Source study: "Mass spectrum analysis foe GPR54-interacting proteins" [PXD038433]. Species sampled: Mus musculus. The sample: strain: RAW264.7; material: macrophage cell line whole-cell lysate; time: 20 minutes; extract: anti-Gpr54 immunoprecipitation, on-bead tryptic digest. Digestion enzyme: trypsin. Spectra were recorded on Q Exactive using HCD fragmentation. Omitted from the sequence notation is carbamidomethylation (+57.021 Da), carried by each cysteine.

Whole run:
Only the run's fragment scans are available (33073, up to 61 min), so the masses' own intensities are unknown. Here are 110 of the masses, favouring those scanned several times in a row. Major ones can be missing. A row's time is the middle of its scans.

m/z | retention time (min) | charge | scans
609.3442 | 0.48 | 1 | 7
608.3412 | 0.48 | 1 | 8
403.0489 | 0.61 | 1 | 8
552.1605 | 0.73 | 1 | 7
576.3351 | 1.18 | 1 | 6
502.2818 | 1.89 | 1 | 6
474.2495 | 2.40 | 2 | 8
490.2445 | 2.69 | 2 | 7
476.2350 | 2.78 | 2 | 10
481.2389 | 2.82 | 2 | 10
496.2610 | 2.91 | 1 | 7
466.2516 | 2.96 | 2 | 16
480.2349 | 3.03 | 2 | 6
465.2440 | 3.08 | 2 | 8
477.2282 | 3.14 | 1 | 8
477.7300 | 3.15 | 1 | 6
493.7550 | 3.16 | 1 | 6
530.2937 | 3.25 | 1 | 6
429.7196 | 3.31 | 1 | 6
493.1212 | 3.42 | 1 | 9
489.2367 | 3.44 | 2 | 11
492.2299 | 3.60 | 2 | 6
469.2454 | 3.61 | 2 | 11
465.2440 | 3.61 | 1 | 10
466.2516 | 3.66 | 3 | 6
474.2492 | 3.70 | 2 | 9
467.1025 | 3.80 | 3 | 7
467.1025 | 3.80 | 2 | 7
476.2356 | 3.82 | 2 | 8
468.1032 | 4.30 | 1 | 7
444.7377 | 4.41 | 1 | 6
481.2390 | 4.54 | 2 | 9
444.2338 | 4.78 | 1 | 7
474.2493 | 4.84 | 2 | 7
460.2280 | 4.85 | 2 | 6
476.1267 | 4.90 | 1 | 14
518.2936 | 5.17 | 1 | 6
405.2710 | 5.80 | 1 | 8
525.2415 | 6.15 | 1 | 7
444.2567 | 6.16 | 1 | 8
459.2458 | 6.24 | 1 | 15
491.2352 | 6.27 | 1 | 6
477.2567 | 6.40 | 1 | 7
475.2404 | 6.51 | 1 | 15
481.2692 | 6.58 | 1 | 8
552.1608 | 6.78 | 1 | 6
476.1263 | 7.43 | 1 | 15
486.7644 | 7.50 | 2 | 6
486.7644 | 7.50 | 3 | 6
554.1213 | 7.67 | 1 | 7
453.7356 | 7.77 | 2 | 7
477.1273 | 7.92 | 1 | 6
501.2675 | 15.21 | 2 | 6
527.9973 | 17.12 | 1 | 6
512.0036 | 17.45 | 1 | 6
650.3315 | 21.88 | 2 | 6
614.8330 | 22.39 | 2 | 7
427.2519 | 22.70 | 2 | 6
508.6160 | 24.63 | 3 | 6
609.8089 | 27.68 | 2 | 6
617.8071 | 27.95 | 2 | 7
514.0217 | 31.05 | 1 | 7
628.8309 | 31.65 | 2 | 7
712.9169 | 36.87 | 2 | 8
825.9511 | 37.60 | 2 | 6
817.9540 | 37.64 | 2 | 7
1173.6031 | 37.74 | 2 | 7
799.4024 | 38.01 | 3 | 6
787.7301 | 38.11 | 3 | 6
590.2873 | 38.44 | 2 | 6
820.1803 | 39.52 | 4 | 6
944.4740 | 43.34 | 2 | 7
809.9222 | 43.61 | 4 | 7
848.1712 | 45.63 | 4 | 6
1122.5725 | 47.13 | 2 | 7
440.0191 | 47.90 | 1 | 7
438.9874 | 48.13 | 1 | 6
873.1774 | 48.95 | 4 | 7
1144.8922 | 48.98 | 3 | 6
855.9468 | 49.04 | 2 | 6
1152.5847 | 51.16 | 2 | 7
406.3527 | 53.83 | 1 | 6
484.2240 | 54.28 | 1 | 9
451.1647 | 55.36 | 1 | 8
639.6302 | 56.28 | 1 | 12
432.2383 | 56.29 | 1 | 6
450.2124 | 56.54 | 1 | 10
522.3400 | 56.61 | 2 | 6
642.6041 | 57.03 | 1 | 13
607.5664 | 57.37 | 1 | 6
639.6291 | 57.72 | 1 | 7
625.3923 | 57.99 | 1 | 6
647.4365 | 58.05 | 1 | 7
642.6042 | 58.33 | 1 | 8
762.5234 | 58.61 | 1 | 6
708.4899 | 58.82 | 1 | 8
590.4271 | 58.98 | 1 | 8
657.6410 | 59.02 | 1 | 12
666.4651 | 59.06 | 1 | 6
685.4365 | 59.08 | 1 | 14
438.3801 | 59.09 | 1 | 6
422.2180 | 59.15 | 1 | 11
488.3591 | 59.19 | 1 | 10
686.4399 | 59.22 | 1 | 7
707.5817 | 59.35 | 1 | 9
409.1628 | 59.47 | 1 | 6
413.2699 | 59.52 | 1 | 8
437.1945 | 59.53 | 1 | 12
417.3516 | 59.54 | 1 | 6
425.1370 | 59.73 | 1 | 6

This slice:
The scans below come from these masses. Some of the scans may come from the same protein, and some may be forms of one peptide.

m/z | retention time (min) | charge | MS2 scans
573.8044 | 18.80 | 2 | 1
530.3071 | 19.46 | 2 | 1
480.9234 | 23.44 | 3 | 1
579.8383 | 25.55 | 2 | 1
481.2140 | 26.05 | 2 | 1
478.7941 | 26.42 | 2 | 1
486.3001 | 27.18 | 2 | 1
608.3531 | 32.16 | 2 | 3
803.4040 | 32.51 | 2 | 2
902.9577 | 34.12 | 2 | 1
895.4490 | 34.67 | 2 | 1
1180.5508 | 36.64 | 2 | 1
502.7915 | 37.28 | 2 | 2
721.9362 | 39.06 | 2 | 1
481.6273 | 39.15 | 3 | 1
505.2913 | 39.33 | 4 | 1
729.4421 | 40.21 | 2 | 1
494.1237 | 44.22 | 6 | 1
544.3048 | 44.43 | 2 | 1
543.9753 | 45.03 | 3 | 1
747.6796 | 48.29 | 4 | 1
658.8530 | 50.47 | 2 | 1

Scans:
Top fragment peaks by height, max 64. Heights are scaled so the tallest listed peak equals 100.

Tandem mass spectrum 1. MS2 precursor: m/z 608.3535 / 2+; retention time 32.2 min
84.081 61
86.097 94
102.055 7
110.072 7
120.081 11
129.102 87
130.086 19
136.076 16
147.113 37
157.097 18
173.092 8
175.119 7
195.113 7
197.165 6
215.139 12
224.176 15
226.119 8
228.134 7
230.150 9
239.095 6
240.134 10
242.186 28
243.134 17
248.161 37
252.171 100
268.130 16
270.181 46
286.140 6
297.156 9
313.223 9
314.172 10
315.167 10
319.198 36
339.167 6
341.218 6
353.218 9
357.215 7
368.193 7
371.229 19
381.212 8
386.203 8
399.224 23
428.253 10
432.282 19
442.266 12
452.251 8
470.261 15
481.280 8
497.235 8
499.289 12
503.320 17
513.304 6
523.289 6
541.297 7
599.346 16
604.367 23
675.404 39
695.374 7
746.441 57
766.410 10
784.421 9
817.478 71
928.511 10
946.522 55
Likeliest peptide: [+27.9949]-KLEAAATALATK, 0.90
From: Large ribosomal subunit protein uL4 (Rpl4, Q9D8E6)
Assigned peaks:
84.081 61 K-17 immonium
86.097 94 L/I immonium
102.055 7 E immonium
110.072 7 unassigned
120.081 11 unassigned
129.102 87 a1
130.086 19 y1-17
136.076 16 unassigned
147.113 37 y1
157.097 18 b1
173.092 8 int(AT)
175.119 7 unassigned
195.113 7 unassigned
197.165 6 unassigned
215.139 12 int(LE-28)
224.176 15 unassigned
226.119 8 unassigned
228.134 7 unassigned
230.150 9 y2-18
239.095 6 unassigned
240.134 10 unassigned
242.186 28 a2
243.134 17 int(LE)
248.161 37 y2
252.171 100 b2-18
268.130 16 unassigned
270.181 46 b2
286.140 6 unassigned
297.156 9 unassigned
313.223 9 unassigned
314.172 10 int(LEA)
315.167 10 int(AAAT)
319.198 36 y3
339.167 6 unassigned
341.218 6 unassigned
353.218 9 unassigned
357.215 7 int(ATAL)
368.193 7 unassigned
371.229 19 a3
381.212 8 b3-18
386.203 8 unassigned
399.224 23 b3
428.253 10 unassigned
432.282 19 y4
442.266 12 a4
452.251 8 b4-18
470.261 15 b4
481.280 8 unassigned
497.235 8 unassigned
499.289 12 unassigned
503.320 17 y5
513.304 6 a5
523.289 6 b5-18
541.297 7 b5
599.346 16 precursor-18(2+)
604.367 23 y6
675.404 39 y7
695.374 7 b7-18
746.441 57 y8
766.410 10 b8-18
784.421 9 b8
817.478 71 y9
928.511 10 y10-18
946.522 55 y10

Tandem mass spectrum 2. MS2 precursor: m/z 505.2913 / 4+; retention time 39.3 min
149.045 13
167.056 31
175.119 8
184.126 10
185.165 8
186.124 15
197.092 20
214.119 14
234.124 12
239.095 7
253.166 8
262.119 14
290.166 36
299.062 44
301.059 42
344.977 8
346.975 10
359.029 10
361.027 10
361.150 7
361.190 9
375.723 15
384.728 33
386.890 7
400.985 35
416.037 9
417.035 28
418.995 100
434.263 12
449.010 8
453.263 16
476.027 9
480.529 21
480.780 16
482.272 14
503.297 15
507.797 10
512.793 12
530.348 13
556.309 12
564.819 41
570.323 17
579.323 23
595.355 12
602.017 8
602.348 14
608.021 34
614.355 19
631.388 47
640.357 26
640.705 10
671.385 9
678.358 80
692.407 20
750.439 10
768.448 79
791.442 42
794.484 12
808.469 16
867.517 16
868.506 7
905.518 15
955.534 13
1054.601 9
Likeliest peptide: [+27.9949]-APIRPDIVNFVHTNLRK, 0.70; or something else, 0.30
From: Large ribosomal subunit protein uL4 (Rpl4, Q9D8E6), if the peptide is right
Assigned peaks:
149.045 13 unassigned
167.056 31 unassigned
175.119 8 unassigned
184.126 10 unassigned
185.165 8 unassigned
186.124 15 unassigned
197.092 20 b2
214.119 14 unassigned
234.124 12 unassigned
239.095 7 unassigned
253.166 8 unassigned
262.119 14 unassigned
290.166 36 unassigned
299.062 44 unassigned
301.059 42 unassigned
344.977 8 unassigned
346.975 10 unassigned
359.029 10 unassigned
361.027 10 unassigned
361.150 7 unassigned
361.190 9 int(VNF)
375.723 15 y6-18(2+)
384.728 33 y6(2+)
386.890 7 unassigned
400.985 35 unassigned
416.037 9 unassigned
417.035 28 unassigned
418.995 100 unassigned
434.263 12 y7(2+)
449.010 8 unassigned
453.263 16 unassigned
476.027 9 unassigned
480.529 21 y16(4+)
480.780 16 y16(4+) iso1
482.272 14 int(IRPD)
503.297 15 unassigned
507.797 10 y8(2+)
512.793 12 unassigned
530.348 13 unassigned
556.309 12 y9-17(2+)
564.819 41 y9(2+)
570.323 17 y14(3+)
579.323 23 int(PIRPD)
595.355 12 unassigned
602.017 8 unassigned
602.348 14 unassigned
608.021 34 y15(3+)
614.355 19 y10(2+)
631.388 47 y5
640.357 26 unassigned
640.705 10 unassigned
671.385 9 unassigned
678.358 80 b6
692.407 20 int(PIRPDI)
750.439 10 y6-18
768.448 79 y6
791.442 42 b7
794.484 12 unassigned
808.469 16 unassigned
867.517 16 y7
868.506 7 unassigned
905.518 15 unassigned
955.534 13 unassigned
1054.601 9 unassigned

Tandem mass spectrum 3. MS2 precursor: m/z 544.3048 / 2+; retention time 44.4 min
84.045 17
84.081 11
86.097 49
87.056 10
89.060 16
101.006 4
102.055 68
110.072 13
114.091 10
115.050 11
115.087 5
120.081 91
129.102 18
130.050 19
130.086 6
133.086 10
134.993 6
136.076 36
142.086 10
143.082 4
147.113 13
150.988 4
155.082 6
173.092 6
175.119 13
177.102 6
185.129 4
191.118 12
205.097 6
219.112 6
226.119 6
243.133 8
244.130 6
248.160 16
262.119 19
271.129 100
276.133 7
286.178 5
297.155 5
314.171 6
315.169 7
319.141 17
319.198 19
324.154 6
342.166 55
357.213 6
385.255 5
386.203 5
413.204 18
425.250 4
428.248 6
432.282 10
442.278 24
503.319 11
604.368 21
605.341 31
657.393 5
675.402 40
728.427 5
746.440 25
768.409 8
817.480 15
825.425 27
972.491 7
Compared with scan 1, this peptide measures about 128.10 Da lighter. Recurring here: scan 1's y2, y3, y4, y5, y6, y7, y8 and y9. Shifted by that mass: that scan's b2 to 142.086 (b1 here), b3 to 271.129 (b2 here), b4 to 342.166 (b3 here), b5 to 413.204 (b4 here).
Likeliest peptide: [+27.9949]-LEAAATALATK, 0.85; or something else, 0.15
From: Large ribosomal subunit protein uL4 (Rpl4, Q9D8E6)
Assigned peaks:
84.045 17 E-18 immonium
84.081 11 K-17 immonium
86.097 49 L/I immonium
87.056 10 unassigned
89.060 16 unassigned
101.006 4 unassigned
102.055 68 E immonium
110.072 13 unassigned
114.091 10 a1
115.050 11 unassigned
115.087 5 int(AA-28)
120.081 91 unassigned
129.102 18 y1-18
130.050 19 unassigned
130.086 6 y1-17
133.086 10 unassigned
134.993 6 unassigned
136.076 36 unassigned
142.086 10 b1
143.082 4 int(AA)
147.113 13 y1
150.988 4 unassigned
155.082 6 int(AT-18)
173.092 6 int(AT)
175.119 13 unassigned
177.102 6 unassigned
185.129 4 int(AL)
191.118 12 unassigned
205.097 6 unassigned
219.112 6 unassigned
226.119 6 int(AAT-18)
243.133 8 a2
244.130 6 int(AAT)
248.160 16 y2
262.119 19 unassigned
271.129 100 b2
276.133 7 unassigned
286.178 5 int(TAL)
297.155 5 unassigned
314.171 6 a3
315.169 7 int(AAAT)
319.141 17 unassigned
319.198 19 y3
324.154 6 b3-18
342.166 55 b3
357.213 6 int(ATAL)
385.255 5 unassigned
386.203 5 unassigned
413.204 18 b4
425.250 4 unassigned
428.248 6 unassigned
432.282 10 y4
442.278 24 unassigned
503.319 11 y5
604.368 21 y6
605.341 31 unassigned
657.393 5 y7-18
675.402 40 y7
728.427 5 y8-18
746.440 25 y8
768.409 8 unassigned
817.480 15 y9
825.425 27 unassigned
972.491 7 unassigned

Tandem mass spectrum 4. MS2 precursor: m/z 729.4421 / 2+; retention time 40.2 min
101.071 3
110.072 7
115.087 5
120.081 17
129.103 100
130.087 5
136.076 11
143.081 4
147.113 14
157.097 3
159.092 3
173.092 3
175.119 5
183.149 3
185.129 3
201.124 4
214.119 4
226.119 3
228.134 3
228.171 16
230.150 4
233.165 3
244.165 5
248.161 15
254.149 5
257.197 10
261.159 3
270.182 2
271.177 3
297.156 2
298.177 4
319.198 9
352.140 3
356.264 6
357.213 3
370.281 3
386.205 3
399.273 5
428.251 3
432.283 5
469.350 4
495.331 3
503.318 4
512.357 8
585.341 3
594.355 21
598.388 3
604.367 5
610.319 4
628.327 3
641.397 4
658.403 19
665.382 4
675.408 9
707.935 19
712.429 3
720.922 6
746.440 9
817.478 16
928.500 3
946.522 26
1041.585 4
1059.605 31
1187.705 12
Against scan 1, this peptide measures about 242.18 Da heavier. The peaks in common include scan 1's y3, y4, y5, y6, y7, y8, y9 and y10. Moved by the same mass: scan 1's b1 to 399.273 (b3 here), b2 to 512.357 (b4 here), b3 to 641.397 (b5 here), b4 to 712.429 (b6 here).
Likeliest peptide: [+43.0058]-VKKLEAAATALATK, 0.90
From: Large ribosomal subunit protein uL4 (Rpl4, Q9D8E6)
Assigned peaks:
101.071 3 unassigned
110.072 7 unassigned
115.087 5 a1
120.081 17 unassigned
129.103 100 y1-18
130.087 5 y1-17
136.076 11 unassigned
143.081 4 b1
147.113 14 y1
157.097 3 unassigned
159.092 3 unassigned
173.092 3 int(AT)
175.119 5 unassigned
183.149 3 unassigned
185.129 3 int(AL)
201.124 4 unassigned
214.119 4 int(AAA)
226.119 3 unassigned
228.134 3 unassigned
228.171 16 unassigned
230.150 4 y2-18
233.165 3 unassigned
244.165 5 unassigned
248.161 15 y2
254.149 5 b2-17
257.197 10 int(KK)
261.159 3 unassigned
270.182 2 unassigned
271.177 3 b2
297.156 2 unassigned
298.177 4 unassigned
319.198 9 y3
352.140 3 unassigned
356.264 6 unassigned
357.213 3 int(ATAL)
370.281 3 int(KKL)
386.205 3 unassigned
399.273 5 b3
428.251 3 unassigned
432.283 5 y4
469.350 4 unassigned
495.331 3 b4-17
503.318 4 y5
512.357 8 b4
585.341 3 unassigned
594.355 21 y12(2+)
598.388 3 unassigned
604.367 5 y6
610.319 4 unassigned
628.327 3 unassigned
641.397 4 b5
658.403 19 y13(2+)
665.382 4 unassigned
675.408 9 y7
707.935 19 unassigned
712.429 3 b6
720.922 6 precursor-17(2+)
746.440 9 y8
817.478 16 y9
928.500 3 y10-18
946.522 26 y10
1041.585 4 y11-18
1059.605 31 y11
1187.705 12 y12

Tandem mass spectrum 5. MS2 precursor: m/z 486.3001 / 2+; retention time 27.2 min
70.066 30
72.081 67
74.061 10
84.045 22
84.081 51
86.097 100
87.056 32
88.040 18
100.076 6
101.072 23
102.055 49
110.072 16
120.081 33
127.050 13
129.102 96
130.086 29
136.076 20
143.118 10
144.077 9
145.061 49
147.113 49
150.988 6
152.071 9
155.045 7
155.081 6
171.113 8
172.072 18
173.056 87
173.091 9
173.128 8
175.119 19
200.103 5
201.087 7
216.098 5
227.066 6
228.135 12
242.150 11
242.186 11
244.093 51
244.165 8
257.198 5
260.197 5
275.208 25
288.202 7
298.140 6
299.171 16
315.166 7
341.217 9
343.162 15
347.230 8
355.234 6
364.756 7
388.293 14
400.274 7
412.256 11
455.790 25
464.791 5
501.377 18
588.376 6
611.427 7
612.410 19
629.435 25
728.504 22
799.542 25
Likeliest peptide: [+43.0058]-EAVQLLKK, 0.90
From: Large ribosomal subunit protein uL4 (Rpl4, Q9D8E6)
Assigned peaks:
70.066 30 unassigned
72.081 67 V immonium
74.061 10 unassigned
84.045 22 E-18 immonium
84.081 51 K-17 immonium
86.097 100 L/I immonium
87.056 32 unassigned
88.040 18 unassigned
100.076 6 unassigned
101.072 23 Q immonium
102.055 49 E immonium
110.072 16 unassigned
120.081 33 unassigned
127.050 13 unassigned
129.102 96 y1-18
130.086 29 y1-17
136.076 20 unassigned
143.118 10 int(AV-28)
144.077 9 unassigned
145.061 49 a1
147.113 49 y1
150.988 6 unassigned
152.071 9 unassigned
155.045 7 unassigned
155.081 6 unassigned
171.113 8 int(AV)
172.072 18 unassigned
173.056 87 b1
173.091 9 unassigned
173.128 8 unassigned
175.119 19 unassigned
200.103 5 unassigned
201.087 7 unassigned
216.098 5 a2
227.066 6 unassigned
228.135 12 int(VQ)
242.150 11 int(QL)
242.186 11 int(LK)
244.093 51 b2
244.165 8 unassigned
257.198 5 y2-18
260.197 5 unassigned
275.208 25 y2
288.202 7 unassigned
298.140 6 unassigned
299.171 16 int(AVQ)
315.166 7 a3
341.217 9 int(VQL)
343.162 15 b3
347.230 8 unassigned
355.234 6 int(QLL)
364.756 7 y6(2+)
388.293 14 y3
400.274 7 y7(2+)
412.256 11 int(AVQL)
455.790 25 unassigned
464.791 5 unassigned
501.377 18 y4
588.376 6 unassigned
611.427 7 unassigned
612.410 19 y5-17
629.435 25 y5
728.504 22 y6
799.542 25 y7

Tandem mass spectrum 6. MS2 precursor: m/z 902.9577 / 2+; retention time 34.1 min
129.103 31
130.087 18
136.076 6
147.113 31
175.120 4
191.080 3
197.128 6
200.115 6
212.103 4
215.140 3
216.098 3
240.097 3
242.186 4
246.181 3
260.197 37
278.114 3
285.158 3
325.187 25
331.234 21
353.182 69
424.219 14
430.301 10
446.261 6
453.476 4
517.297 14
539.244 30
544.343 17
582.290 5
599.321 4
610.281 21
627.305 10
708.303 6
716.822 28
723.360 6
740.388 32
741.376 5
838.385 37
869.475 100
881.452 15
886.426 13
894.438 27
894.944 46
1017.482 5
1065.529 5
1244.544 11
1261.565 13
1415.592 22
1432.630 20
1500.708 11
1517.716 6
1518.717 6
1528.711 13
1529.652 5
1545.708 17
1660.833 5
Likeliest peptide: [+43.0058]-RGPCIIYNEDNGIIK, 0.85; or something else, 0.15
From: Large ribosomal subunit protein uL4 (Rpl4, Q9D8E6)
Assigned peaks:
129.103 31 y1-18
130.087 18 y1-17
136.076 6 Y immonium
147.113 31 y1
175.120 4 unassigned
191.080 3 unassigned
197.128 6 unassigned
200.115 6 b1
212.103 4 unassigned
215.140 3 unassigned
216.098 3 unassigned
240.097 3 unassigned
242.186 4 y2-18
246.181 3 unassigned
260.197 37 y2
278.114 3 int(YN)
285.158 3 int(NGI)
325.187 25 unassigned
331.234 21 unassigned
353.182 69 unassigned
424.219 14 unassigned
430.301 10 y4
446.261 6 unassigned
453.476 4 unassigned
517.297 14 unassigned
539.244 30 unassigned
544.343 17 y5
582.290 5 unassigned
599.321 4 unassigned
610.281 21 b5-17
627.305 10 b5
708.303 6 b12-17(2+)
716.822 28 b12(2+)
723.360 6 b6-17
740.388 32 b6
741.376 5 unassigned
838.385 37 unassigned
869.475 100 unassigned
881.452 15 unassigned
886.426 13 b7-17
894.438 27 precursor-17(2+)
894.944 46 precursor-17(2+) iso1
1017.482 5 unassigned
1065.529 5 y9
1244.544 11 b10-17
1261.565 13 b10
1415.592 22 b12-17
1432.630 20 b12
1500.708 11 unassigned
1517.716 6 a13
1518.717 6 a13 iso1
1528.711 13 unassigned
1529.652 5 unassigned
1545.708 17 b13
1660.833 5 unassigned

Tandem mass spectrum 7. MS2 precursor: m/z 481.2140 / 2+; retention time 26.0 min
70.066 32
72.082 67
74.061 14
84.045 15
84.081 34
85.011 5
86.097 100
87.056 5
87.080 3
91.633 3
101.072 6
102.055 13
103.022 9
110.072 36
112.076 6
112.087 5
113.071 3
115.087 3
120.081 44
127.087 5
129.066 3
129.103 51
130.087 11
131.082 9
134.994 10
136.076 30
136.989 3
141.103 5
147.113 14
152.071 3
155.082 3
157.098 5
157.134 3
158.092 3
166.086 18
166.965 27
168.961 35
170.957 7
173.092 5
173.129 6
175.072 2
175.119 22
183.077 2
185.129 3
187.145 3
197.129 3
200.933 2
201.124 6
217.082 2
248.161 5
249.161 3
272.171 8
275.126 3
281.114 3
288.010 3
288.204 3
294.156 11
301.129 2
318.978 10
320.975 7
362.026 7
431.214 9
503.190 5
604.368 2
Likeliest peptide: no peptide assigned

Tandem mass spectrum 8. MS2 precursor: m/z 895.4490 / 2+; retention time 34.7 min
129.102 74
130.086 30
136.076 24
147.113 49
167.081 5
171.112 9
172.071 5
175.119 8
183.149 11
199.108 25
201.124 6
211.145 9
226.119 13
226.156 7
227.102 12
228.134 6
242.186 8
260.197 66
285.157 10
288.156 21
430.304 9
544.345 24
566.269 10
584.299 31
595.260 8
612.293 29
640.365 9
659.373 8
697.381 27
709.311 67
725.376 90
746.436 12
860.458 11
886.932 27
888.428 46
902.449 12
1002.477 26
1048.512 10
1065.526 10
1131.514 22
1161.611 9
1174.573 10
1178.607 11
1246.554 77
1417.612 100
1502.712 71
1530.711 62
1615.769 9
Relative to scan 6, this peptide measures about 15.02 Da lighter. Recurring here: that scan's y1, y2, y4, y5 and y9. Shifted by that mass, divided by the ion's charge: that scan's b5 to 612.293, b6 to 725.376, b10 to 1246.554, b12 to 1417.612, b12(2+) to 709.311.
Likeliest peptide: [+27.9949]-RGPCIIYNEDNGIIK, 0.85; or something else, 0.15
From: Large ribosomal subunit protein uL4 (Rpl4, Q9D8E6)
Assigned peaks:
129.102 74 y1-18
130.086 30 y1-17
136.076 24 Y immonium
147.113 49 y1
167.081 5 unassigned
171.112 9 int(GI)
172.071 5 int(NG)
175.119 8 unassigned
183.149 11 unassigned
199.108 25 unassigned
201.124 6 unassigned
211.145 9 unassigned
226.119 13 unassigned
226.156 7 unassigned
227.102 12 unassigned
228.134 6 unassigned
242.186 8 y2-18
260.197 66 y2
285.157 10 int(NGI)
288.156 21 unassigned
430.304 9 y4
544.345 24 y5
566.269 10 b9(2+)
584.299 31 a5
595.260 8 b5-17
612.293 29 b5
640.365 9 unassigned
659.373 8 y6
697.381 27 a6
709.311 67 b12(2+)
725.376 90 b6
746.436 12 unassigned
860.458 11 unassigned
886.932 27 precursor-17(2+)
888.428 46 b7
902.449 12 y8
1002.477 26 b8
1048.512 10 unassigned
1065.526 10 y9
1131.514 22 b9
1161.611 9 unassigned
1174.573 10 unassigned
1178.607 11 y10
1246.554 77 b10
1417.612 100 b12
1502.712 71 a13
1530.711 62 b13
1615.769 9 unassigned

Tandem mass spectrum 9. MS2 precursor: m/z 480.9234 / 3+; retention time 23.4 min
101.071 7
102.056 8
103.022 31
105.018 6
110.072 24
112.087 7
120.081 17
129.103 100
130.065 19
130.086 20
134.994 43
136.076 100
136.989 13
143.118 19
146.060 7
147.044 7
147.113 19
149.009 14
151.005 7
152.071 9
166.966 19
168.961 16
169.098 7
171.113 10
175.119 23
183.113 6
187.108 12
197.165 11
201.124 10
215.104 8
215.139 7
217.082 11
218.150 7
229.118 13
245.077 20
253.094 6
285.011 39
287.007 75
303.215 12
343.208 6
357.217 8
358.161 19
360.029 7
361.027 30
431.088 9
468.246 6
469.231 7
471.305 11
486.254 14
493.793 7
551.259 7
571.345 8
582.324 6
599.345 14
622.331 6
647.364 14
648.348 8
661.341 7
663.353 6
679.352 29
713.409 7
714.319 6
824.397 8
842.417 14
Likeliest peptide: KLDELYGTW[+31.9898]RK, 0.85; or something else, 0.15
From: Large ribosomal subunit protein uL4 (Rpl4, Q9D8E6)
Assigned peaks:
101.071 7 unassigned
102.056 8 E immonium
103.022 31 unassigned
105.018 6 unassigned
110.072 24 unassigned
112.087 7 R-17 immonium
120.081 17 unassigned
129.103 100 y1-18
130.065 19 unassigned
130.086 20 y1-17
134.994 43 unassigned
136.076 100 Y immonium
136.989 13 unassigned
143.118 19 unassigned
146.060 7 unassigned
147.044 7 unassigned
147.113 19 y1
149.009 14 unassigned
151.005 7 unassigned
152.071 9 unassigned
166.966 19 unassigned
168.961 16 unassigned
169.098 7 unassigned
171.113 10 unassigned
175.119 23 unassigned
183.113 6 unassigned
187.108 12 unassigned
197.165 11 unassigned
201.124 10 unassigned
215.104 8 unassigned
215.139 7 unassigned
217.082 11 unassigned
218.150 7 unassigned
229.118 13 unassigned
245.077 20 unassigned
253.094 6 unassigned
285.011 39 unassigned
287.007 75 unassigned
303.215 12 y2
343.208 6 unassigned
357.217 8 b3
358.161 19 int(LDE)
360.029 7 unassigned
361.027 30 unassigned
431.088 9 unassigned
468.246 6 b4-18
469.231 7 b4-17
471.305 11 unassigned
486.254 14 b4
493.793 7 unassigned
551.259 7 unassigned
571.345 8 a5
582.324 6 unassigned
599.345 14 b5
622.331 6 y4
647.364 14 unassigned
648.348 8 unassigned
661.341 7 y5-18
663.353 6 unassigned
679.352 29 y5
713.409 7 unassigned
714.319 6 unassigned
824.397 8 y6-18
842.417 14 y6

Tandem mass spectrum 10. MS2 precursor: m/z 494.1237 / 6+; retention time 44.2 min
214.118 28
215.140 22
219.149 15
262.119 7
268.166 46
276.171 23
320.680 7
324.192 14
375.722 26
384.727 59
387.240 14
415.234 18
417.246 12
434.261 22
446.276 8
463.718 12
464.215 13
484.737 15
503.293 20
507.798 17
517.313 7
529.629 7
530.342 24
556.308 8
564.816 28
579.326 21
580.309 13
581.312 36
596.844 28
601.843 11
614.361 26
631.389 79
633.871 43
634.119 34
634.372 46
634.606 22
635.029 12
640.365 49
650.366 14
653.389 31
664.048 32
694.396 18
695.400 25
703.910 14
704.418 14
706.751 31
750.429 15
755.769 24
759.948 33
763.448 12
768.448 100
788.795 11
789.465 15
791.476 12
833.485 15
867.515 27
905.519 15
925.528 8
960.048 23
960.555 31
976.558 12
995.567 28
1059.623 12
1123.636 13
Likeliest peptide: NVTLPAVFKAPIRPDIVNFVHTNLRK, 0.99
From: Large ribosomal subunit protein uL4 (Rpl4, Q9D8E6)
Assigned peaks:
214.118 28 b2
215.140 22 int(TL)
219.149 15 unassigned
262.119 7 int(NF)
268.166 46 int(PAV)
276.171 23 int(FK)
320.680 7 unassigned
324.192 14 unassigned
375.722 26 y6-18(2+)
384.727 59 y6(2+)
387.240 14 unassigned
415.234 18 int(PAVF)
417.246 12 unassigned
434.261 22 y7(2+)
446.276 8 int(AVFK)
463.718 12 unassigned
464.215 13 unassigned
484.737 15 unassigned
503.293 20 unassigned
507.798 17 y8(2+)
517.313 7 unassigned
529.629 7 unassigned
530.342 24 y4
556.308 8 y9-17(2+)
564.816 28 y9(2+)
579.326 21 int(PIRPD)
580.309 13 unassigned
581.312 36 unassigned
596.844 28 unassigned
601.843 11 unassigned
614.361 26 y10(2+)
631.389 79 y5
633.871 43 unassigned
634.119 34 unassigned
634.372 46 unassigned
634.606 22 unassigned
635.029 12 unassigned
640.365 49 y16(3+)
650.366 14 unassigned
653.389 31 unassigned
664.048 32 y17(3+)
694.396 18 unassigned
695.400 25 b7
703.910 14 unassigned
704.418 14 b13(2+)
706.751 31 y18(3+)
750.429 15 y6-18
755.769 24 y19(3+)
759.948 33 unassigned
763.448 12 unassigned
768.448 100 y6
788.795 11 y20(3+)
789.465 15 unassigned
791.476 12 unassigned
833.485 15 unassigned
867.515 27 y7
905.519 15 unassigned
925.528 8 unassigned
960.048 23 y16(2+)
960.555 31 y16(2+) iso1
976.558 12 unassigned
995.567 28 y17(2+)
1059.623 12 y18(2+)
1123.636 13 unassigned

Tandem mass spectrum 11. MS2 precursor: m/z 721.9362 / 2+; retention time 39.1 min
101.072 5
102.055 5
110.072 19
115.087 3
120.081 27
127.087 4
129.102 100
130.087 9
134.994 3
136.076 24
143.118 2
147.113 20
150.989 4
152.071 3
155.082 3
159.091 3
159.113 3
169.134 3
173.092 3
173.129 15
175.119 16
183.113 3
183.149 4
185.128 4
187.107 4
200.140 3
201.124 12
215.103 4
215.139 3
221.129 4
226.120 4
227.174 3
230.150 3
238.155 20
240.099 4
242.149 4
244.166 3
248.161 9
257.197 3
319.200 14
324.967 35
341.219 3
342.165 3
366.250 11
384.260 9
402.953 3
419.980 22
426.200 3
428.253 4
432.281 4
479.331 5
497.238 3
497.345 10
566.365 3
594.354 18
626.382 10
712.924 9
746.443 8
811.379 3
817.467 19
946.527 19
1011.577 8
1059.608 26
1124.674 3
Against scan 1, the neutral mass is about 227.17 Da heavier. Shared peaks include that scan's y1, y2, y3, y4, y8, y9 and y10. Shifted by that mass: that scan's b1 to 384.260 (b3 here), b2 to 497.345 (b4 here), b3 to 626.382 (b5 here), b8 to 1011.577 (b10 here).
Likeliest peptide: [+27.9949]-VKKLEAAATALATK, 0.70; or VK[+27.9949]KLEAAATALATK, 0.15; or something else, 0.15
The peaks do not settle the modification site.
From: Large ribosomal subunit protein uL4 (Rpl4, Q9D8E6)
Assigned peaks for the first candidate:
101.072 5 unassigned
102.055 5 E immonium
110.072 19 unassigned
115.087 3 unassigned
120.081 27 unassigned
127.087 4 unassigned
129.102 100 y1-18
130.087 9 y1-17
134.994 3 unassigned
136.076 24 unassigned
143.118 2 unassigned
147.113 20 y1
150.989 4 unassigned
152.071 3 unassigned
155.082 3 unassigned
159.091 3 unassigned
159.113 3 unassigned
169.134 3 unassigned
173.092 3 unassigned
173.129 15 unassigned
175.119 16 unassigned
183.113 3 unassigned
183.149 4 unassigned
185.128 4 unassigned
187.107 4 unassigned
200.140 3 unassigned
201.124 12 unassigned
215.103 4 unassigned
215.139 3 unassigned
221.129 4 unassigned
226.120 4 unassigned
227.174 3 unassigned
230.150 3 y2-18
238.155 20 b2-18
240.099 4 unassigned
242.149 4 unassigned
244.166 3 unassigned
248.161 9 y2
257.197 3 unassigned
319.200 14 y3
324.967 35 unassigned
341.219 3 unassigned
342.165 3 unassigned
366.250 11 b3-18
384.260 9 b3
402.953 3 unassigned
419.980 22 unassigned
426.200 3 unassigned
428.253 4 unassigned
432.281 4 y4
479.331 5 b4-18
497.238 3 unassigned
497.345 10 b4
566.365 3 unassigned
594.354 18 y12(2+)
626.382 10 b5
712.924 9 precursor-18(2+)
746.443 8 y8
811.379 3 unassigned
817.467 19 y9
946.527 19 y10
1011.577 8 b10
1059.608 26 y11
1124.674 3 b11

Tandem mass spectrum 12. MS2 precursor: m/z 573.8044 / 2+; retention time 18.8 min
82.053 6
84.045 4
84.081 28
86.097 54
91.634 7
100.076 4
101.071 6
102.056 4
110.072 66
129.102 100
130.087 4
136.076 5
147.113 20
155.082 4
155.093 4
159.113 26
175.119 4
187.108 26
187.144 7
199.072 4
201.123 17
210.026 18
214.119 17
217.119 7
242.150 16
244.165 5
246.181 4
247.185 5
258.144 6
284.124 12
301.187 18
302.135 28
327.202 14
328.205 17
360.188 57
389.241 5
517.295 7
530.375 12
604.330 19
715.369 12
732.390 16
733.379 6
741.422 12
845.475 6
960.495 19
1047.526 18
Likeliest peptide: VSDIQSQLEK, 0.99
From: ATP-dependent RNA helicase DDX18 (Ddx18, Q8K363)
Assigned peaks:
82.053 6 unassigned
84.045 4 E-18 immonium
84.081 28 K-17 immonium
86.097 54 L/I immonium
91.634 7 unassigned
100.076 4 unassigned
101.071 6 Q immonium
102.056 4 E immonium
110.072 66 unassigned
129.102 100 y1-18
130.087 4 y1-17
136.076 5 unassigned
147.113 20 y1
155.082 4 unassigned
155.093 4 unassigned
159.113 26 a2
175.119 4 unassigned
187.108 26 b2
187.144 7 unassigned
199.072 4 unassigned
201.123 17 unassigned
210.026 18 unassigned
214.119 17 unassigned
217.119 7 unassigned
242.150 16 unassigned
244.165 5 unassigned
246.181 4 unassigned
247.185 5 unassigned
258.144 6 y2-18
284.124 12 b3-18
301.187 18 unassigned
302.135 28 b3
327.202 14 unassigned
328.205 17 unassigned
360.188 57 unassigned
389.241 5 y3
517.295 7 y4
530.375 12 unassigned
604.330 19 y5
715.369 12 y6-17
732.390 16 y6
733.379 6 unassigned
741.422 12 unassigned
845.475 6 y7
960.495 19 y8
1047.526 18 y9

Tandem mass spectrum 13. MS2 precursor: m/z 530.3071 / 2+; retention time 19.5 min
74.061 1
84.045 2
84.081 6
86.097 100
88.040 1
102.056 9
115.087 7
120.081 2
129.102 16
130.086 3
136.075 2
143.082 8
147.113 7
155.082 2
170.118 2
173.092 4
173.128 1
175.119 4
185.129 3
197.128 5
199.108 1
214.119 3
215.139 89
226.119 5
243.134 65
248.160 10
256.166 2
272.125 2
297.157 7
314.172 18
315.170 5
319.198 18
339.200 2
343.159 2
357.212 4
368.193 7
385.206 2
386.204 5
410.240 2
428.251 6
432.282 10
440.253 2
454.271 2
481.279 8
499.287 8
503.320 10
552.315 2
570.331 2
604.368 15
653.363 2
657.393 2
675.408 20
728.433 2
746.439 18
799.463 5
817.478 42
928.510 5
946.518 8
Relative to scan 3, the neutral mass is about 28.00 Da lighter. The peaks in common include scan 3's y2, y3, y4, y5, y6, y7, y8 and y9. Moved by the same mass: that scan's b2 to 243.134, b3 to 314.172, b4 to 385.206.
Likeliest peptide: LEAAATALATK, 0.99
From: Large ribosomal subunit protein uL4 (Rpl4, Q9D8E6)
Assigned peaks:
74.061 1 T immonium
84.045 2 E-18 immonium
84.081 6 K-17 immonium
86.097 100 L/I immonium
88.040 1 unassigned
102.056 9 E immonium
115.087 7 int(AA-28)
120.081 2 unassigned
129.102 16 y1-18
130.086 3 y1-17
136.075 2 unassigned
143.082 8 int(AA)
147.113 7 y1
155.082 2 int(AT-18)
170.118 2 unassigned
173.092 4 int(AT)
173.128 1 unassigned
175.119 4 unassigned
185.129 3 int(AL)
197.128 5 unassigned
199.108 1 unassigned
214.119 3 int(AAA)
215.139 89 a2
226.119 5 unassigned
243.134 65 b2
248.160 10 y2
256.166 2 int(ALA)
272.125 2 int(EAA)
297.157 7 unassigned
314.172 18 b3
315.170 5 unassigned
319.198 18 y3
339.200 2 unassigned
343.159 2 int(EAAA)
357.212 4 a4
368.193 7 unassigned
385.206 2 b4
386.204 5 unassigned
410.240 2 unassigned
428.251 6 unassigned
432.282 10 y4
440.253 2 unassigned
454.271 2 unassigned
481.279 8 unassigned
499.287 8 unassigned
503.320 10 y5
552.315 2 unassigned
570.331 2 unassigned
604.368 15 y6
653.363 2 unassigned
657.393 2 y7-18
675.408 20 y7
728.433 2 y8-18
746.439 18 y8
799.463 5 y9-18
817.478 42 y9
928.510 5 y10-18
946.518 8 y10

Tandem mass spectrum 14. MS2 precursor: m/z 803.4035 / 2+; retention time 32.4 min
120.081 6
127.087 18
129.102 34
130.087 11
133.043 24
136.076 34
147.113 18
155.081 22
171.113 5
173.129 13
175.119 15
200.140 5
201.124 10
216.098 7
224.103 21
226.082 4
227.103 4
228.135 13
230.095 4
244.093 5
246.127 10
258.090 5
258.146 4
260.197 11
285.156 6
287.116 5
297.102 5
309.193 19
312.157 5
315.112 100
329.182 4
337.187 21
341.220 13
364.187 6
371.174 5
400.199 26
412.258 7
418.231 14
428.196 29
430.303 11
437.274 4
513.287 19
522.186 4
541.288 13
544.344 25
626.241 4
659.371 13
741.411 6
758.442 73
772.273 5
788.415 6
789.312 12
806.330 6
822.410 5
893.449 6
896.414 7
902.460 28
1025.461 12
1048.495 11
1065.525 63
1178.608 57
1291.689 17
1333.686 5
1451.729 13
Against scan 8, this peptide measures about 184.09 Da lighter. Recurring here: that scan's y1, y2, y4, y5, y6, y8, y9 and y10. Moved by the same mass: scan 8's b5 to 428.196 (b4 here), b6 to 541.288 (b5 here).
Likeliest peptide: GPCIIYNEDNGIIK, 0.99
From: Large ribosomal subunit protein uL4 (Rpl4, Q9D8E6)
Assigned peaks:
120.081 6 unassigned
127.087 18 a2
129.102 34 y1-18
130.087 11 y1-17
133.043 24 C(cam) immonium
136.076 34 Y immonium
147.113 18 y1
155.081 22 b2
171.113 5 int(GI)
173.129 13 unassigned
175.119 15 unassigned
200.140 5 unassigned
201.124 10 unassigned
216.098 7 int(NE-28)
224.103 21 unassigned
226.082 4 int(NE-18)
227.103 4 unassigned
228.135 13 unassigned
230.095 4 int(PC-28)
244.093 5 int(NE)
246.127 10 unassigned
258.090 5 int(PC)
258.146 4 unassigned
260.197 11 y2
285.156 6 int(NGI)
287.116 5 a3
297.102 5 b3-18
309.193 19 unassigned
312.157 5 unassigned
315.112 100 b3
329.182 4 unassigned
337.187 21 unassigned
341.220 13 unassigned
364.187 6 unassigned
371.174 5 int(PCI)
400.199 26 a4
412.258 7 unassigned
418.231 14 unassigned
428.196 29 b4
430.303 11 y4
437.274 4 unassigned
513.287 19 a5
522.186 4 int(YNED)
541.288 13 b5
544.344 25 y5
626.241 4 unassigned
659.371 13 y6
741.411 6 unassigned
758.442 73 unassigned
772.273 5 unassigned
788.415 6 y7
789.312 12 unassigned
806.330 6 unassigned
822.410 5 unassigned
893.449 6 unassigned
896.414 7 unassigned
902.460 28 y8
1025.461 12 unassigned
1048.495 11 y9-17
1065.525 63 y9
1178.608 57 y10
1291.689 17 y11
1333.686 5 unassigned
1451.729 13 y12

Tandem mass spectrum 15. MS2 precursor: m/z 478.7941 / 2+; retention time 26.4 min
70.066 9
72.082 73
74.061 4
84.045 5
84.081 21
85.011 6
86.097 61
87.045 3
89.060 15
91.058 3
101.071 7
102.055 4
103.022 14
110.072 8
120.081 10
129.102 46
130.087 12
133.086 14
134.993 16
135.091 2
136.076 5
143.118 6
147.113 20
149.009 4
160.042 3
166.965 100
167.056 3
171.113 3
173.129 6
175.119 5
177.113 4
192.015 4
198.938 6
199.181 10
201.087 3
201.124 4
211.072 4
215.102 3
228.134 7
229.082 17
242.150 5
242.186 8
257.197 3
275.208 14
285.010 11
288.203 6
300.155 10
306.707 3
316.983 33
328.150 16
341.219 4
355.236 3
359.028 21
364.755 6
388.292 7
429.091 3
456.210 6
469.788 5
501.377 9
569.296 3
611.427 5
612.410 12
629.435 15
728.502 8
Relative to scan 5, the neutral mass is about 15.01 Da lighter. Shared peaks include that scan's y1, y2, y3, y4, y5, y6 and y6(2+). Moved by the same mass: scan 5's b2 to 229.082, b3 to 328.150.
Likeliest peptide: [+27.9949]-EAVQLLKK, 0.85; or something else, 0.15
From: Large ribosomal subunit protein uL4 (Rpl4, Q9D8E6)
Assigned peaks:
70.066 9 unassigned
72.082 73 V immonium
74.061 4 unassigned
84.045 5 E-18 immonium
84.081 21 K-17 immonium
85.011 6 unassigned
86.097 61 L/I immonium
87.045 3 unassigned
89.060 15 unassigned
91.058 3 unassigned
101.071 7 Q immonium
102.055 4 E immonium
103.022 14 unassigned
110.072 8 unassigned
120.081 10 unassigned
129.102 46 y1-18
130.087 12 y1-17
133.086 14 unassigned
134.993 16 unassigned
135.091 2 unassigned
136.076 5 unassigned
143.118 6 unassigned
147.113 20 y1
149.009 4 unassigned
160.042 3 unassigned
166.965 100 unassigned
167.056 3 unassigned
171.113 3 unassigned
173.129 6 unassigned
175.119 5 unassigned
177.113 4 unassigned
192.015 4 unassigned
198.938 6 unassigned
199.181 10 unassigned
201.087 3 a2
201.124 4 unassigned
211.072 4 b2-18
215.102 3 unassigned
228.134 7 unassigned
229.082 17 b2
242.150 5 unassigned
242.186 8 unassigned
257.197 3 y2-18
275.208 14 y2
285.010 11 unassigned
288.203 6 unassigned
300.155 10 a3
306.707 3 y5-17(2+)
316.983 33 unassigned
328.150 16 b3
341.219 4 int(VQL)
355.236 3 int(QLL)
359.028 21 unassigned
364.755 6 y6(2+)
388.292 7 y3
429.091 3 unassigned
456.210 6 b4
469.788 5 precursor-18(2+)
501.377 9 y4
569.296 3 b5
611.427 5 unassigned
612.410 12 y5-17
629.435 15 y5
728.502 8 y6

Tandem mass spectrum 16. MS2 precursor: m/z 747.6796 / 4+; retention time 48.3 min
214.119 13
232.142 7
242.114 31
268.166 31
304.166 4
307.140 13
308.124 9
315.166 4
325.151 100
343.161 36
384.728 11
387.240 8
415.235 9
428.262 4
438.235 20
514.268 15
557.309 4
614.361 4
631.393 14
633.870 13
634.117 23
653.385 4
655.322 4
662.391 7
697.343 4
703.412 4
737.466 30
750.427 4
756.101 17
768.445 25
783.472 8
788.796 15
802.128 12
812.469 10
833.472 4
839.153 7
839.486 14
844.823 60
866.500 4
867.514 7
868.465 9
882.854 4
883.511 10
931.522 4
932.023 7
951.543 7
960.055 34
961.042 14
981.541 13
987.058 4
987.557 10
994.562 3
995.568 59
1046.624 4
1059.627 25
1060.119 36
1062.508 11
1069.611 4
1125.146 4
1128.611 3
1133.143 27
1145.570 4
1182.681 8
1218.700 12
Against scan 10, this peptide measures about 27.99 Da heavier. The peaks in common include that scan's y6, y6(2+), y7, y10(2+), y16(2+), y17(2+), y18(2+) and y20(3+). Moved by the same mass: that scan's b2 to 242.114.
Likeliest peptide: [+27.9949]-NVTLPAVFKAPIRPDIVNFVHTNLRK, 0.85; or something else, 0.15
From: Large ribosomal subunit protein uL4 (Rpl4, Q9D8E6)
Assigned peaks:
214.119 13 a2
232.142 7 unassigned
242.114 31 b2
268.166 31 int(PAV)
304.166 4 unassigned
307.140 13 unassigned
308.124 9 unassigned
315.166 4 a3
325.151 100 b3-18
343.161 36 b3
384.728 11 y6(2+)
387.240 8 unassigned
415.235 9 int(PAVF)
428.262 4 unassigned
438.235 20 b4-18
514.268 15 unassigned
557.309 4 unassigned
614.361 4 y10(2+)
631.393 14 y5
633.870 13 unassigned
634.117 23 unassigned
653.385 4 unassigned
655.322 4 unassigned
662.391 7 y11-17(2+)
697.343 4 unassigned
703.412 4 unassigned
737.466 30 unassigned
750.427 4 y6-18
756.101 17 unassigned
768.445 25 y6
783.472 8 unassigned
788.796 15 y20(3+)
802.128 12 unassigned
812.469 10 y21(3+)
833.472 4 unassigned
839.153 7 unassigned
839.486 14 unassigned
844.823 60 y22(3+)
866.500 4 unassigned
867.514 7 y7
868.465 9 unassigned
882.854 4 unassigned
883.511 10 unassigned
931.522 4 unassigned
932.023 7 unassigned
951.543 7 y16-17(2+)
960.055 34 y16(2+)
961.042 14 unassigned
981.541 13 b9-17
987.058 4 y17-17(2+)
987.557 10 b18(2+)
994.562 3 unassigned
995.568 59 y17(2+)
1046.624 4 unassigned
1059.627 25 y18(2+)
1060.119 36 y18(2+) iso1
1062.508 11 unassigned
1069.611 4 b10
1125.146 4 unassigned
1128.611 3 y9
1133.143 27 y19(2+)
1145.570 4 unassigned
1182.681 8 y20(2+)
1218.700 12 unassigned

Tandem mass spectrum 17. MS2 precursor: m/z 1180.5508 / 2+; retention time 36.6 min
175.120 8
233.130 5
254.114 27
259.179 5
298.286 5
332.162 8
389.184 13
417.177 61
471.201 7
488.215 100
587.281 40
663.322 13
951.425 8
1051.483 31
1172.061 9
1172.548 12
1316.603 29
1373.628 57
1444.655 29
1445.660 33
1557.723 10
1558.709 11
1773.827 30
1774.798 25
Likeliest peptide: [+27.9949]-QPYAVSELAGHQTSAESWGTGR, 0.90
From: Large ribosomal subunit protein uL4 (Rpl4, Q9D8E6)
Assigned peaks:
175.120 8 y1
233.130 5 unassigned
254.114 27 b2
259.179 5 unassigned
298.286 5 unassigned
332.162 8 int(PYA)
389.184 13 a3
417.177 61 b3
471.201 7 unassigned
488.215 100 b4
587.281 40 b5
663.322 13 y6
951.425 8 unassigned
1051.483 31 y10
1172.061 9 unassigned
1172.548 12 unassigned
1316.603 29 y12
1373.628 57 y13
1444.655 29 y14
1445.660 33 y14 iso1
1557.723 10 y15
1558.709 11 unassigned
1773.827 30 y17
1774.798 25 unassigned

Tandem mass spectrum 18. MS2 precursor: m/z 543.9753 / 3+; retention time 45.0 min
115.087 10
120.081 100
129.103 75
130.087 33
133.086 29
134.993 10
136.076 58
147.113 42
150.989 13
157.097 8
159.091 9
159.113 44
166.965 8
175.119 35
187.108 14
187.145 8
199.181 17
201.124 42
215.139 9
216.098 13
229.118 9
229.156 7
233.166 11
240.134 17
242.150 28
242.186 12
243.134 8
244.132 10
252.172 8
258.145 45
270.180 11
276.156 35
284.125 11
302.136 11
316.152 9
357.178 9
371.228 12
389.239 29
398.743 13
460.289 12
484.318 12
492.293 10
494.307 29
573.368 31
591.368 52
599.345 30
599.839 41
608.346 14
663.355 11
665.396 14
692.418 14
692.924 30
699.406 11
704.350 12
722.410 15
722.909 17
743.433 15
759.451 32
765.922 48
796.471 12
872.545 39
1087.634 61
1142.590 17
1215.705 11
Against scan 12, the neutral mass is about 483.31 Da heavier. Recurring here: scan 12's b2, b3, y1 and y3. Shifted by that mass: that scan's y5 to 1087.634 (y9 here), y6 to 1215.705 (y10 here).
Likeliest peptide: VSDIQSQLEKLIEK, 0.99
From: ATP-dependent RNA helicase DDX18 (Ddx18, Q8K363)
Assigned peaks:
115.087 10 unassigned
120.081 100 unassigned
129.103 75 y1-18
130.087 33 y1-17
133.086 29 unassigned
134.993 10 unassigned
136.076 58 unassigned
147.113 42 y1
150.989 13 unassigned
157.097 8 unassigned
159.091 9 unassigned
159.113 44 a2
166.965 8 unassigned
175.119 35 unassigned
187.108 14 b2
187.145 8 unassigned
199.181 17 unassigned
201.124 42 int(DI-28)
215.139 9 int(LE-28)
216.098 13 int(QS)
229.118 9 int(DI)
229.156 7 unassigned
233.166 11 unassigned
240.134 17 unassigned
242.150 28 int(IQ)
242.186 12 int(KL)
243.134 8 int(LE)
244.132 10 unassigned
252.172 8 unassigned
258.145 45 y2-18
270.180 11 unassigned
276.156 35 y2
284.125 11 b3-18
302.136 11 b3
316.152 9 int(SDI)
357.178 9 int(DIQ)
371.228 12 y3-18
389.239 29 y3
398.743 13 unassigned
460.289 12 unassigned
484.318 12 y4-18
492.293 10 y8-17(2+)
494.307 29 unassigned
573.368 31 unassigned
591.368 52 unassigned
599.345 30 y10-18(2+)
599.839 41 y10-17(2+)
608.346 14 y10(2+)
663.355 11 unassigned
665.396 14 unassigned
692.418 14 unassigned
692.924 30 unassigned
699.406 11 unassigned
704.350 12 unassigned
722.410 15 y12(2+)
722.909 17 y12(2+) iso1
743.433 15 unassigned
759.451 32 y6
765.922 48 y13(2+)
796.471 12 unassigned
872.545 39 y7
1087.634 61 y9
1142.590 17 unassigned
1215.705 11 y10

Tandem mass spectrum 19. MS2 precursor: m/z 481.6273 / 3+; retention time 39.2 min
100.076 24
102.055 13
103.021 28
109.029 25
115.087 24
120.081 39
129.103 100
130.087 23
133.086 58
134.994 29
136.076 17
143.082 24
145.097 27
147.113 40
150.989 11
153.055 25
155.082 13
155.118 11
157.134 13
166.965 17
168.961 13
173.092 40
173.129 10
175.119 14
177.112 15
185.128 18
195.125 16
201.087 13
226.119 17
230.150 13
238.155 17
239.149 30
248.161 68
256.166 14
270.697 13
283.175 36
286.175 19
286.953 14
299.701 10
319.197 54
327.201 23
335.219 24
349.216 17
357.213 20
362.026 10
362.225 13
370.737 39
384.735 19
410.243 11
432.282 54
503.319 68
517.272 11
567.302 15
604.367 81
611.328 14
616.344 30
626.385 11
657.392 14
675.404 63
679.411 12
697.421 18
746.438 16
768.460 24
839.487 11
Relative to scan 1, the neutral mass is about 227.17 Da heavier. Shared peaks include scan 1's y1, y2, y3, y4, y5, y6, y7 and y8. Moved by the same mass: that scan's b3 to 626.385 (b5 here), b4 to 697.421 (b6 here), b5 to 768.460 (b7 here).
Likeliest peptide: VK[+27.9949]KLEAAATALATK, 0.50; or [+27.9949]-VKKLEAAATALATK, 0.35; or something else, 0.15
The peaks do not settle the modification site.
From: Large ribosomal subunit protein uL4 (Rpl4, Q9D8E6)
Assigned peaks for the first candidate:
100.076 24 unassigned
102.055 13 E immonium
103.021 28 unassigned
109.029 25 unassigned
115.087 24 unassigned
120.081 39 unassigned
129.103 100 y1-18
130.087 23 y1-17
133.086 58 unassigned
134.994 29 unassigned
136.076 17 unassigned
143.082 24 unassigned
145.097 27 unassigned
147.113 40 y1
150.989 11 unassigned
153.055 25 unassigned
155.082 13 unassigned
155.118 11 unassigned
157.134 13 unassigned
166.965 17 unassigned
168.961 13 unassigned
173.092 40 unassigned
173.129 10 unassigned
175.119 14 unassigned
177.112 15 unassigned
185.128 18 unassigned
195.125 16 unassigned
201.087 13 unassigned
226.119 17 unassigned
230.150 13 y2-18
238.155 17 b2-18
239.149 30 unassigned
248.161 68 y2
256.166 14 b2
270.697 13 unassigned
283.175 36 unassigned
286.175 19 int(TAL)
286.953 14 unassigned
299.701 10 unassigned
319.197 54 y3
327.201 23 unassigned
335.219 24 unassigned
349.216 17 b6(2+)
357.213 20 int(ATAL)
362.026 10 unassigned
362.225 13 unassigned
370.737 39 unassigned
384.735 19 b7(2+)
410.243 11 unassigned
432.282 54 y4
503.319 68 y5
517.272 11 unassigned
567.302 15 unassigned
604.367 81 y6
611.328 14 unassigned
616.344 30 unassigned
626.385 11 b5
657.392 14 y7-18
675.404 63 y7
679.411 12 b6-18
697.421 18 b6
746.438 16 y8
768.460 24 b7
839.487 11 unassigned

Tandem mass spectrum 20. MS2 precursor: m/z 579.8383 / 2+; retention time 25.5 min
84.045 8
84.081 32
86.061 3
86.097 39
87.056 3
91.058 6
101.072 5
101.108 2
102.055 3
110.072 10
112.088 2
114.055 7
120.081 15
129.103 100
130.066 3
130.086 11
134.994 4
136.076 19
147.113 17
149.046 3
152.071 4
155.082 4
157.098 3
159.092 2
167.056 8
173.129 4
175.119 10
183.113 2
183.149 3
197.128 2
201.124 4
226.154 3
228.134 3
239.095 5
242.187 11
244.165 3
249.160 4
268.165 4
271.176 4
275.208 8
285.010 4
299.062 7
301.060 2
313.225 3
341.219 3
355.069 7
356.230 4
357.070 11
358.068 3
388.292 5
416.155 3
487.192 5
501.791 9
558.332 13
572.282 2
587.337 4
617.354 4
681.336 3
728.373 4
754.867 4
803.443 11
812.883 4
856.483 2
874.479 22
Likeliest peptide: [+43.0058]-LKAWNDIKK, 0.90
From: Large ribosomal subunit protein uL4 (Rpl4, Q9D8E6)
Assigned peaks:
84.045 8 unassigned
84.081 32 K-17 immonium
86.061 3 unassigned
86.097 39 L/I immonium
87.056 3 N immonium
91.058 6 unassigned
101.072 5 unassigned
101.108 2 K immonium
102.055 3 unassigned
110.072 10 unassigned
112.088 2 unassigned
114.055 7 unassigned
120.081 15 unassigned
129.103 100 a1
130.066 3 unassigned
130.086 11 y1-17
134.994 4 unassigned
136.076 19 unassigned
147.113 17 y1
149.046 3 unassigned
152.071 4 unassigned
155.082 4 unassigned
157.098 3 b1
159.092 2 W immonium
167.056 8 unassigned
173.129 4 unassigned
175.119 10 unassigned
183.113 2 unassigned
183.149 3 unassigned
197.128 2 unassigned
201.124 4 unassigned
226.154 3 unassigned
228.134 3 unassigned
239.095 5 unassigned
242.187 11 int(IK)
244.165 3 unassigned
249.160 4 unassigned
268.165 4 b2-17
271.176 4 unassigned
275.208 8 y2
285.010 4 unassigned
299.062 7 unassigned
301.060 2 unassigned
313.225 3 unassigned
341.219 3 unassigned
355.069 7 unassigned
356.230 4 b3
357.070 11 unassigned
358.068 3 unassigned
388.292 5 y3
416.155 3 int(WND)
487.192 5 int(AWND)
501.791 9 y8(2+)
558.332 13 unassigned
572.282 2 unassigned
587.337 4 unassigned
617.354 4 unassigned
681.336 3 unassigned
728.373 4 unassigned
754.867 4 unassigned
803.443 11 y6
812.883 4 unassigned
856.483 2 unassigned
874.479 22 y7

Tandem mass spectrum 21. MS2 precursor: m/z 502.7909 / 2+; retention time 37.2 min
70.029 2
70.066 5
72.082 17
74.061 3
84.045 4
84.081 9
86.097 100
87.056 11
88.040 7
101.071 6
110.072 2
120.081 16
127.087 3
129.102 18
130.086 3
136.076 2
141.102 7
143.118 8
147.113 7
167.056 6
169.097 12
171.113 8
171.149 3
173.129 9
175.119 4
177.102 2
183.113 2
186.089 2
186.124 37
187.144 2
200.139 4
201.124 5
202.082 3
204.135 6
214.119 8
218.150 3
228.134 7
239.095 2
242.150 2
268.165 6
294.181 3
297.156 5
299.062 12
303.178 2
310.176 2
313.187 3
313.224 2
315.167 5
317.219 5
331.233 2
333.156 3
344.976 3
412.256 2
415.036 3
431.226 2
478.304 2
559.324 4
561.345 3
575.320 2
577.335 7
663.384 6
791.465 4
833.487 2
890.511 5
Likeliest peptide: NVTLP[+15.9949]AVFK, 0.40; or something else, 0.60
From: Large ribosomal subunit protein uL4 (Rpl4, Q9D8E6), if the peptide is right
Assigned peaks:
70.029 2 unassigned
70.066 5 P immonium
72.082 17 V immonium
74.061 3 T immonium
84.045 4 unassigned
84.081 9 K-17 immonium
86.097 100 L/I immonium
87.056 11 a1
88.040 7 unassigned
101.071 6 unassigned
110.072 2 unassigned
120.081 16 F immonium
127.087 3 unassigned
129.102 18 y1-18
130.086 3 y1-17
136.076 2 unassigned
141.102 7 unassigned
143.118 8 int(AV-28)
147.113 7 y1
167.056 6 unassigned
169.097 12 unassigned
171.113 8 int(AV)
171.149 3 unassigned
173.129 9 int(VT-28)
175.119 4 unassigned
177.102 2 unassigned
183.113 2 int(VT-18)
186.089 2 unassigned
186.124 37 a2
187.144 2 unassigned
200.139 4 unassigned
201.124 5 int(VT)
202.082 3 unassigned
204.135 6 unassigned
214.119 8 b2
218.150 3 unassigned
228.134 7 unassigned
239.095 2 unassigned
242.150 2 unassigned
268.165 6 unassigned
294.181 3 y2
297.156 5 b3-18
299.062 12 unassigned
303.178 2 unassigned
310.176 2 unassigned
313.187 3 unassigned
313.224 2 unassigned
315.167 5 b3
317.219 5 unassigned
331.233 2 unassigned
333.156 3 unassigned
344.976 3 unassigned
412.256 2 unassigned
415.036 3 unassigned
431.226 2 int(P[+15.9949]AVF)
478.304 2 unassigned
559.324 4 unassigned
561.345 3 unassigned
575.320 2 unassigned
577.335 7 y5
663.384 6 unassigned
791.465 4 y7
833.487 2 unassigned
890.511 5 unassigned

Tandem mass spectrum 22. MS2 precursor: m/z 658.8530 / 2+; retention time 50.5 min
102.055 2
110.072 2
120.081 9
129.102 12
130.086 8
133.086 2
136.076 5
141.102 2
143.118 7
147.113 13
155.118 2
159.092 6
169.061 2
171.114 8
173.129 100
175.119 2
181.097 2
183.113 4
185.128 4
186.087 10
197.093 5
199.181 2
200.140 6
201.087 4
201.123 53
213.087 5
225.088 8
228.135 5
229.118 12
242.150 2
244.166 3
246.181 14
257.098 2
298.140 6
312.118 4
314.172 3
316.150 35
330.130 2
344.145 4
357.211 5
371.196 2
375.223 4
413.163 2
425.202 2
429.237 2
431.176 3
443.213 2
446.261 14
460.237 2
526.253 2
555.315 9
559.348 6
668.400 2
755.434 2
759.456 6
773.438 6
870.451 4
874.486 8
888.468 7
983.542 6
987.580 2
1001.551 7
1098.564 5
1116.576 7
Likeliest peptide: SLDLDGIIS[+27.9949]EVK, 0.85; or something else, 0.15
From: Keratin, type II cytoskeletal 1 (Krt1, P04104) (or a close relative), a common contaminant
Assigned peaks:
102.055 2 E immonium
110.072 2 unassigned
120.081 9 unassigned
129.102 12 y1-18
130.086 8 y1-17
133.086 2 unassigned
136.076 5 unassigned
141.102 2 unassigned
143.118 7 int(GI-28)
147.113 13 y1
155.118 2 unassigned
159.092 6 unassigned
169.061 2 unassigned
171.114 8 int(GI)
173.129 100 a2
175.119 2 unassigned
181.097 2 unassigned
183.113 4 b2-18
185.128 4 unassigned
186.087 10 unassigned
197.093 5 unassigned
199.181 2 unassigned
200.140 6 unassigned
201.087 4 unassigned
201.123 53 b2
213.087 5 unassigned
225.088 8 unassigned
228.135 5 unassigned
229.118 12 int(LD)
242.150 2 unassigned
244.166 3 unassigned
246.181 14 y2
257.098 2 unassigned
298.140 6 b3-18
312.118 4 unassigned
314.172 3 unassigned
316.150 35 b3
330.130 2 unassigned
344.145 4 int(DLD)
357.211 5 y3-18
371.196 2 unassigned
375.223 4 y3
413.163 2 unassigned
425.202 2 unassigned
429.237 2 b4
431.176 3 unassigned
443.213 2 unassigned
446.261 14 unassigned
460.237 2 unassigned
526.253 2 b5-18
555.315 9 unassigned
559.348 6 unassigned
668.400 2 unassigned
755.434 2 y7-18
759.456 6 unassigned
773.438 6 y7
870.451 4 y8-18
874.486 8 unassigned
888.468 7 y8
983.542 6 y9-18
987.580 2 unassigned
1001.551 7 y9
1098.564 5 y10-18
1116.576 7 y10

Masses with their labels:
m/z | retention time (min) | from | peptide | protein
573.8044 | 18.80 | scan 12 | VSDIQSQLEK | Ddx18
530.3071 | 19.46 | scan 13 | LEAAATALATK | Rpl4
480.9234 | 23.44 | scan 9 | KLDELYGTW[+31.9898]RK | Rpl4
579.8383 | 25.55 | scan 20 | [+43.0058]-LKAWNDIKK | Rpl4
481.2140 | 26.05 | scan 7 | unassigned | -
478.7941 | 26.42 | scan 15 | [+27.9949]-EAVQLLKK | Rpl4
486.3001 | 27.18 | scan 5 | [+43.0058]-EAVQLLKK | Rpl4
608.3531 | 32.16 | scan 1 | [+27.9949]-KLEAAATALATK | Rpl4
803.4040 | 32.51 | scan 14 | GPCIIYNEDNGIIK | Rpl4
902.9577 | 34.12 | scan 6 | [+43.0058]-RGPCIIYNEDNGIIK | Rpl4
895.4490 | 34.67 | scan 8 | [+27.9949]-RGPCIIYNEDNGIIK | Rpl4
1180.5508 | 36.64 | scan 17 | [+27.9949]-QPYAVSELAGHQTSAESWGTGR | Rpl4
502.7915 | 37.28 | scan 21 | NVTLP[+15.9949]AVFK (only a guess) | Rpl4, if the peptide is right
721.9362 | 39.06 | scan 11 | [+27.9949]-VKKLEAAATALATK (site uncertain) | Rpl4
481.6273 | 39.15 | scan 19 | VK[+27.9949]KLEAAATALATK (site uncertain) | Rpl4
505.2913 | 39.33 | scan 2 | [+27.9949]-APIRPDIVNFVHTNLRK (uncertain) | Rpl4, if the peptide is right
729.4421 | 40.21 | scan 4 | [+43.0058]-VKKLEAAATALATK | Rpl4
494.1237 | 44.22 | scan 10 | NVTLPAVFKAPIRPDIVNFVHTNLRK | Rpl4
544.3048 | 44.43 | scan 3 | [+27.9949]-LEAAATALATK | Rpl4
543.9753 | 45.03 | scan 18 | VSDIQSQLEKLIEK | Ddx18
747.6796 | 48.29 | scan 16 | [+27.9949]-NVTLPAVFKAPIRPDIVNFVHTNLRK | Rpl4
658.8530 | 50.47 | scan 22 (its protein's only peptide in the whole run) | SLDLDGIIS[+27.9949]EVK | Krt1 (or a close relative), a contaminant (rests on one peptide)

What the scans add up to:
- Scans 1, 3, 4, 5, 6, 8, 9, 10, 11, 13, 14, 15, 16, 17, 19 and 20: 10 peptides of Large ribosomal subunit protein uL4 (Rpl4, Q9D8E6). These scans cover residues 21-46, 50-71, 166-182, 205-219, 259-269 and 351-364 of its 419 residues. Scans 2 and 21 may belong here too.
- Scans 12 and 18: 2 peptides of ATP-dependent RNA helicase DDX18 (Ddx18, Q8K363). These scans cover residues 548-561 of its 660 residues.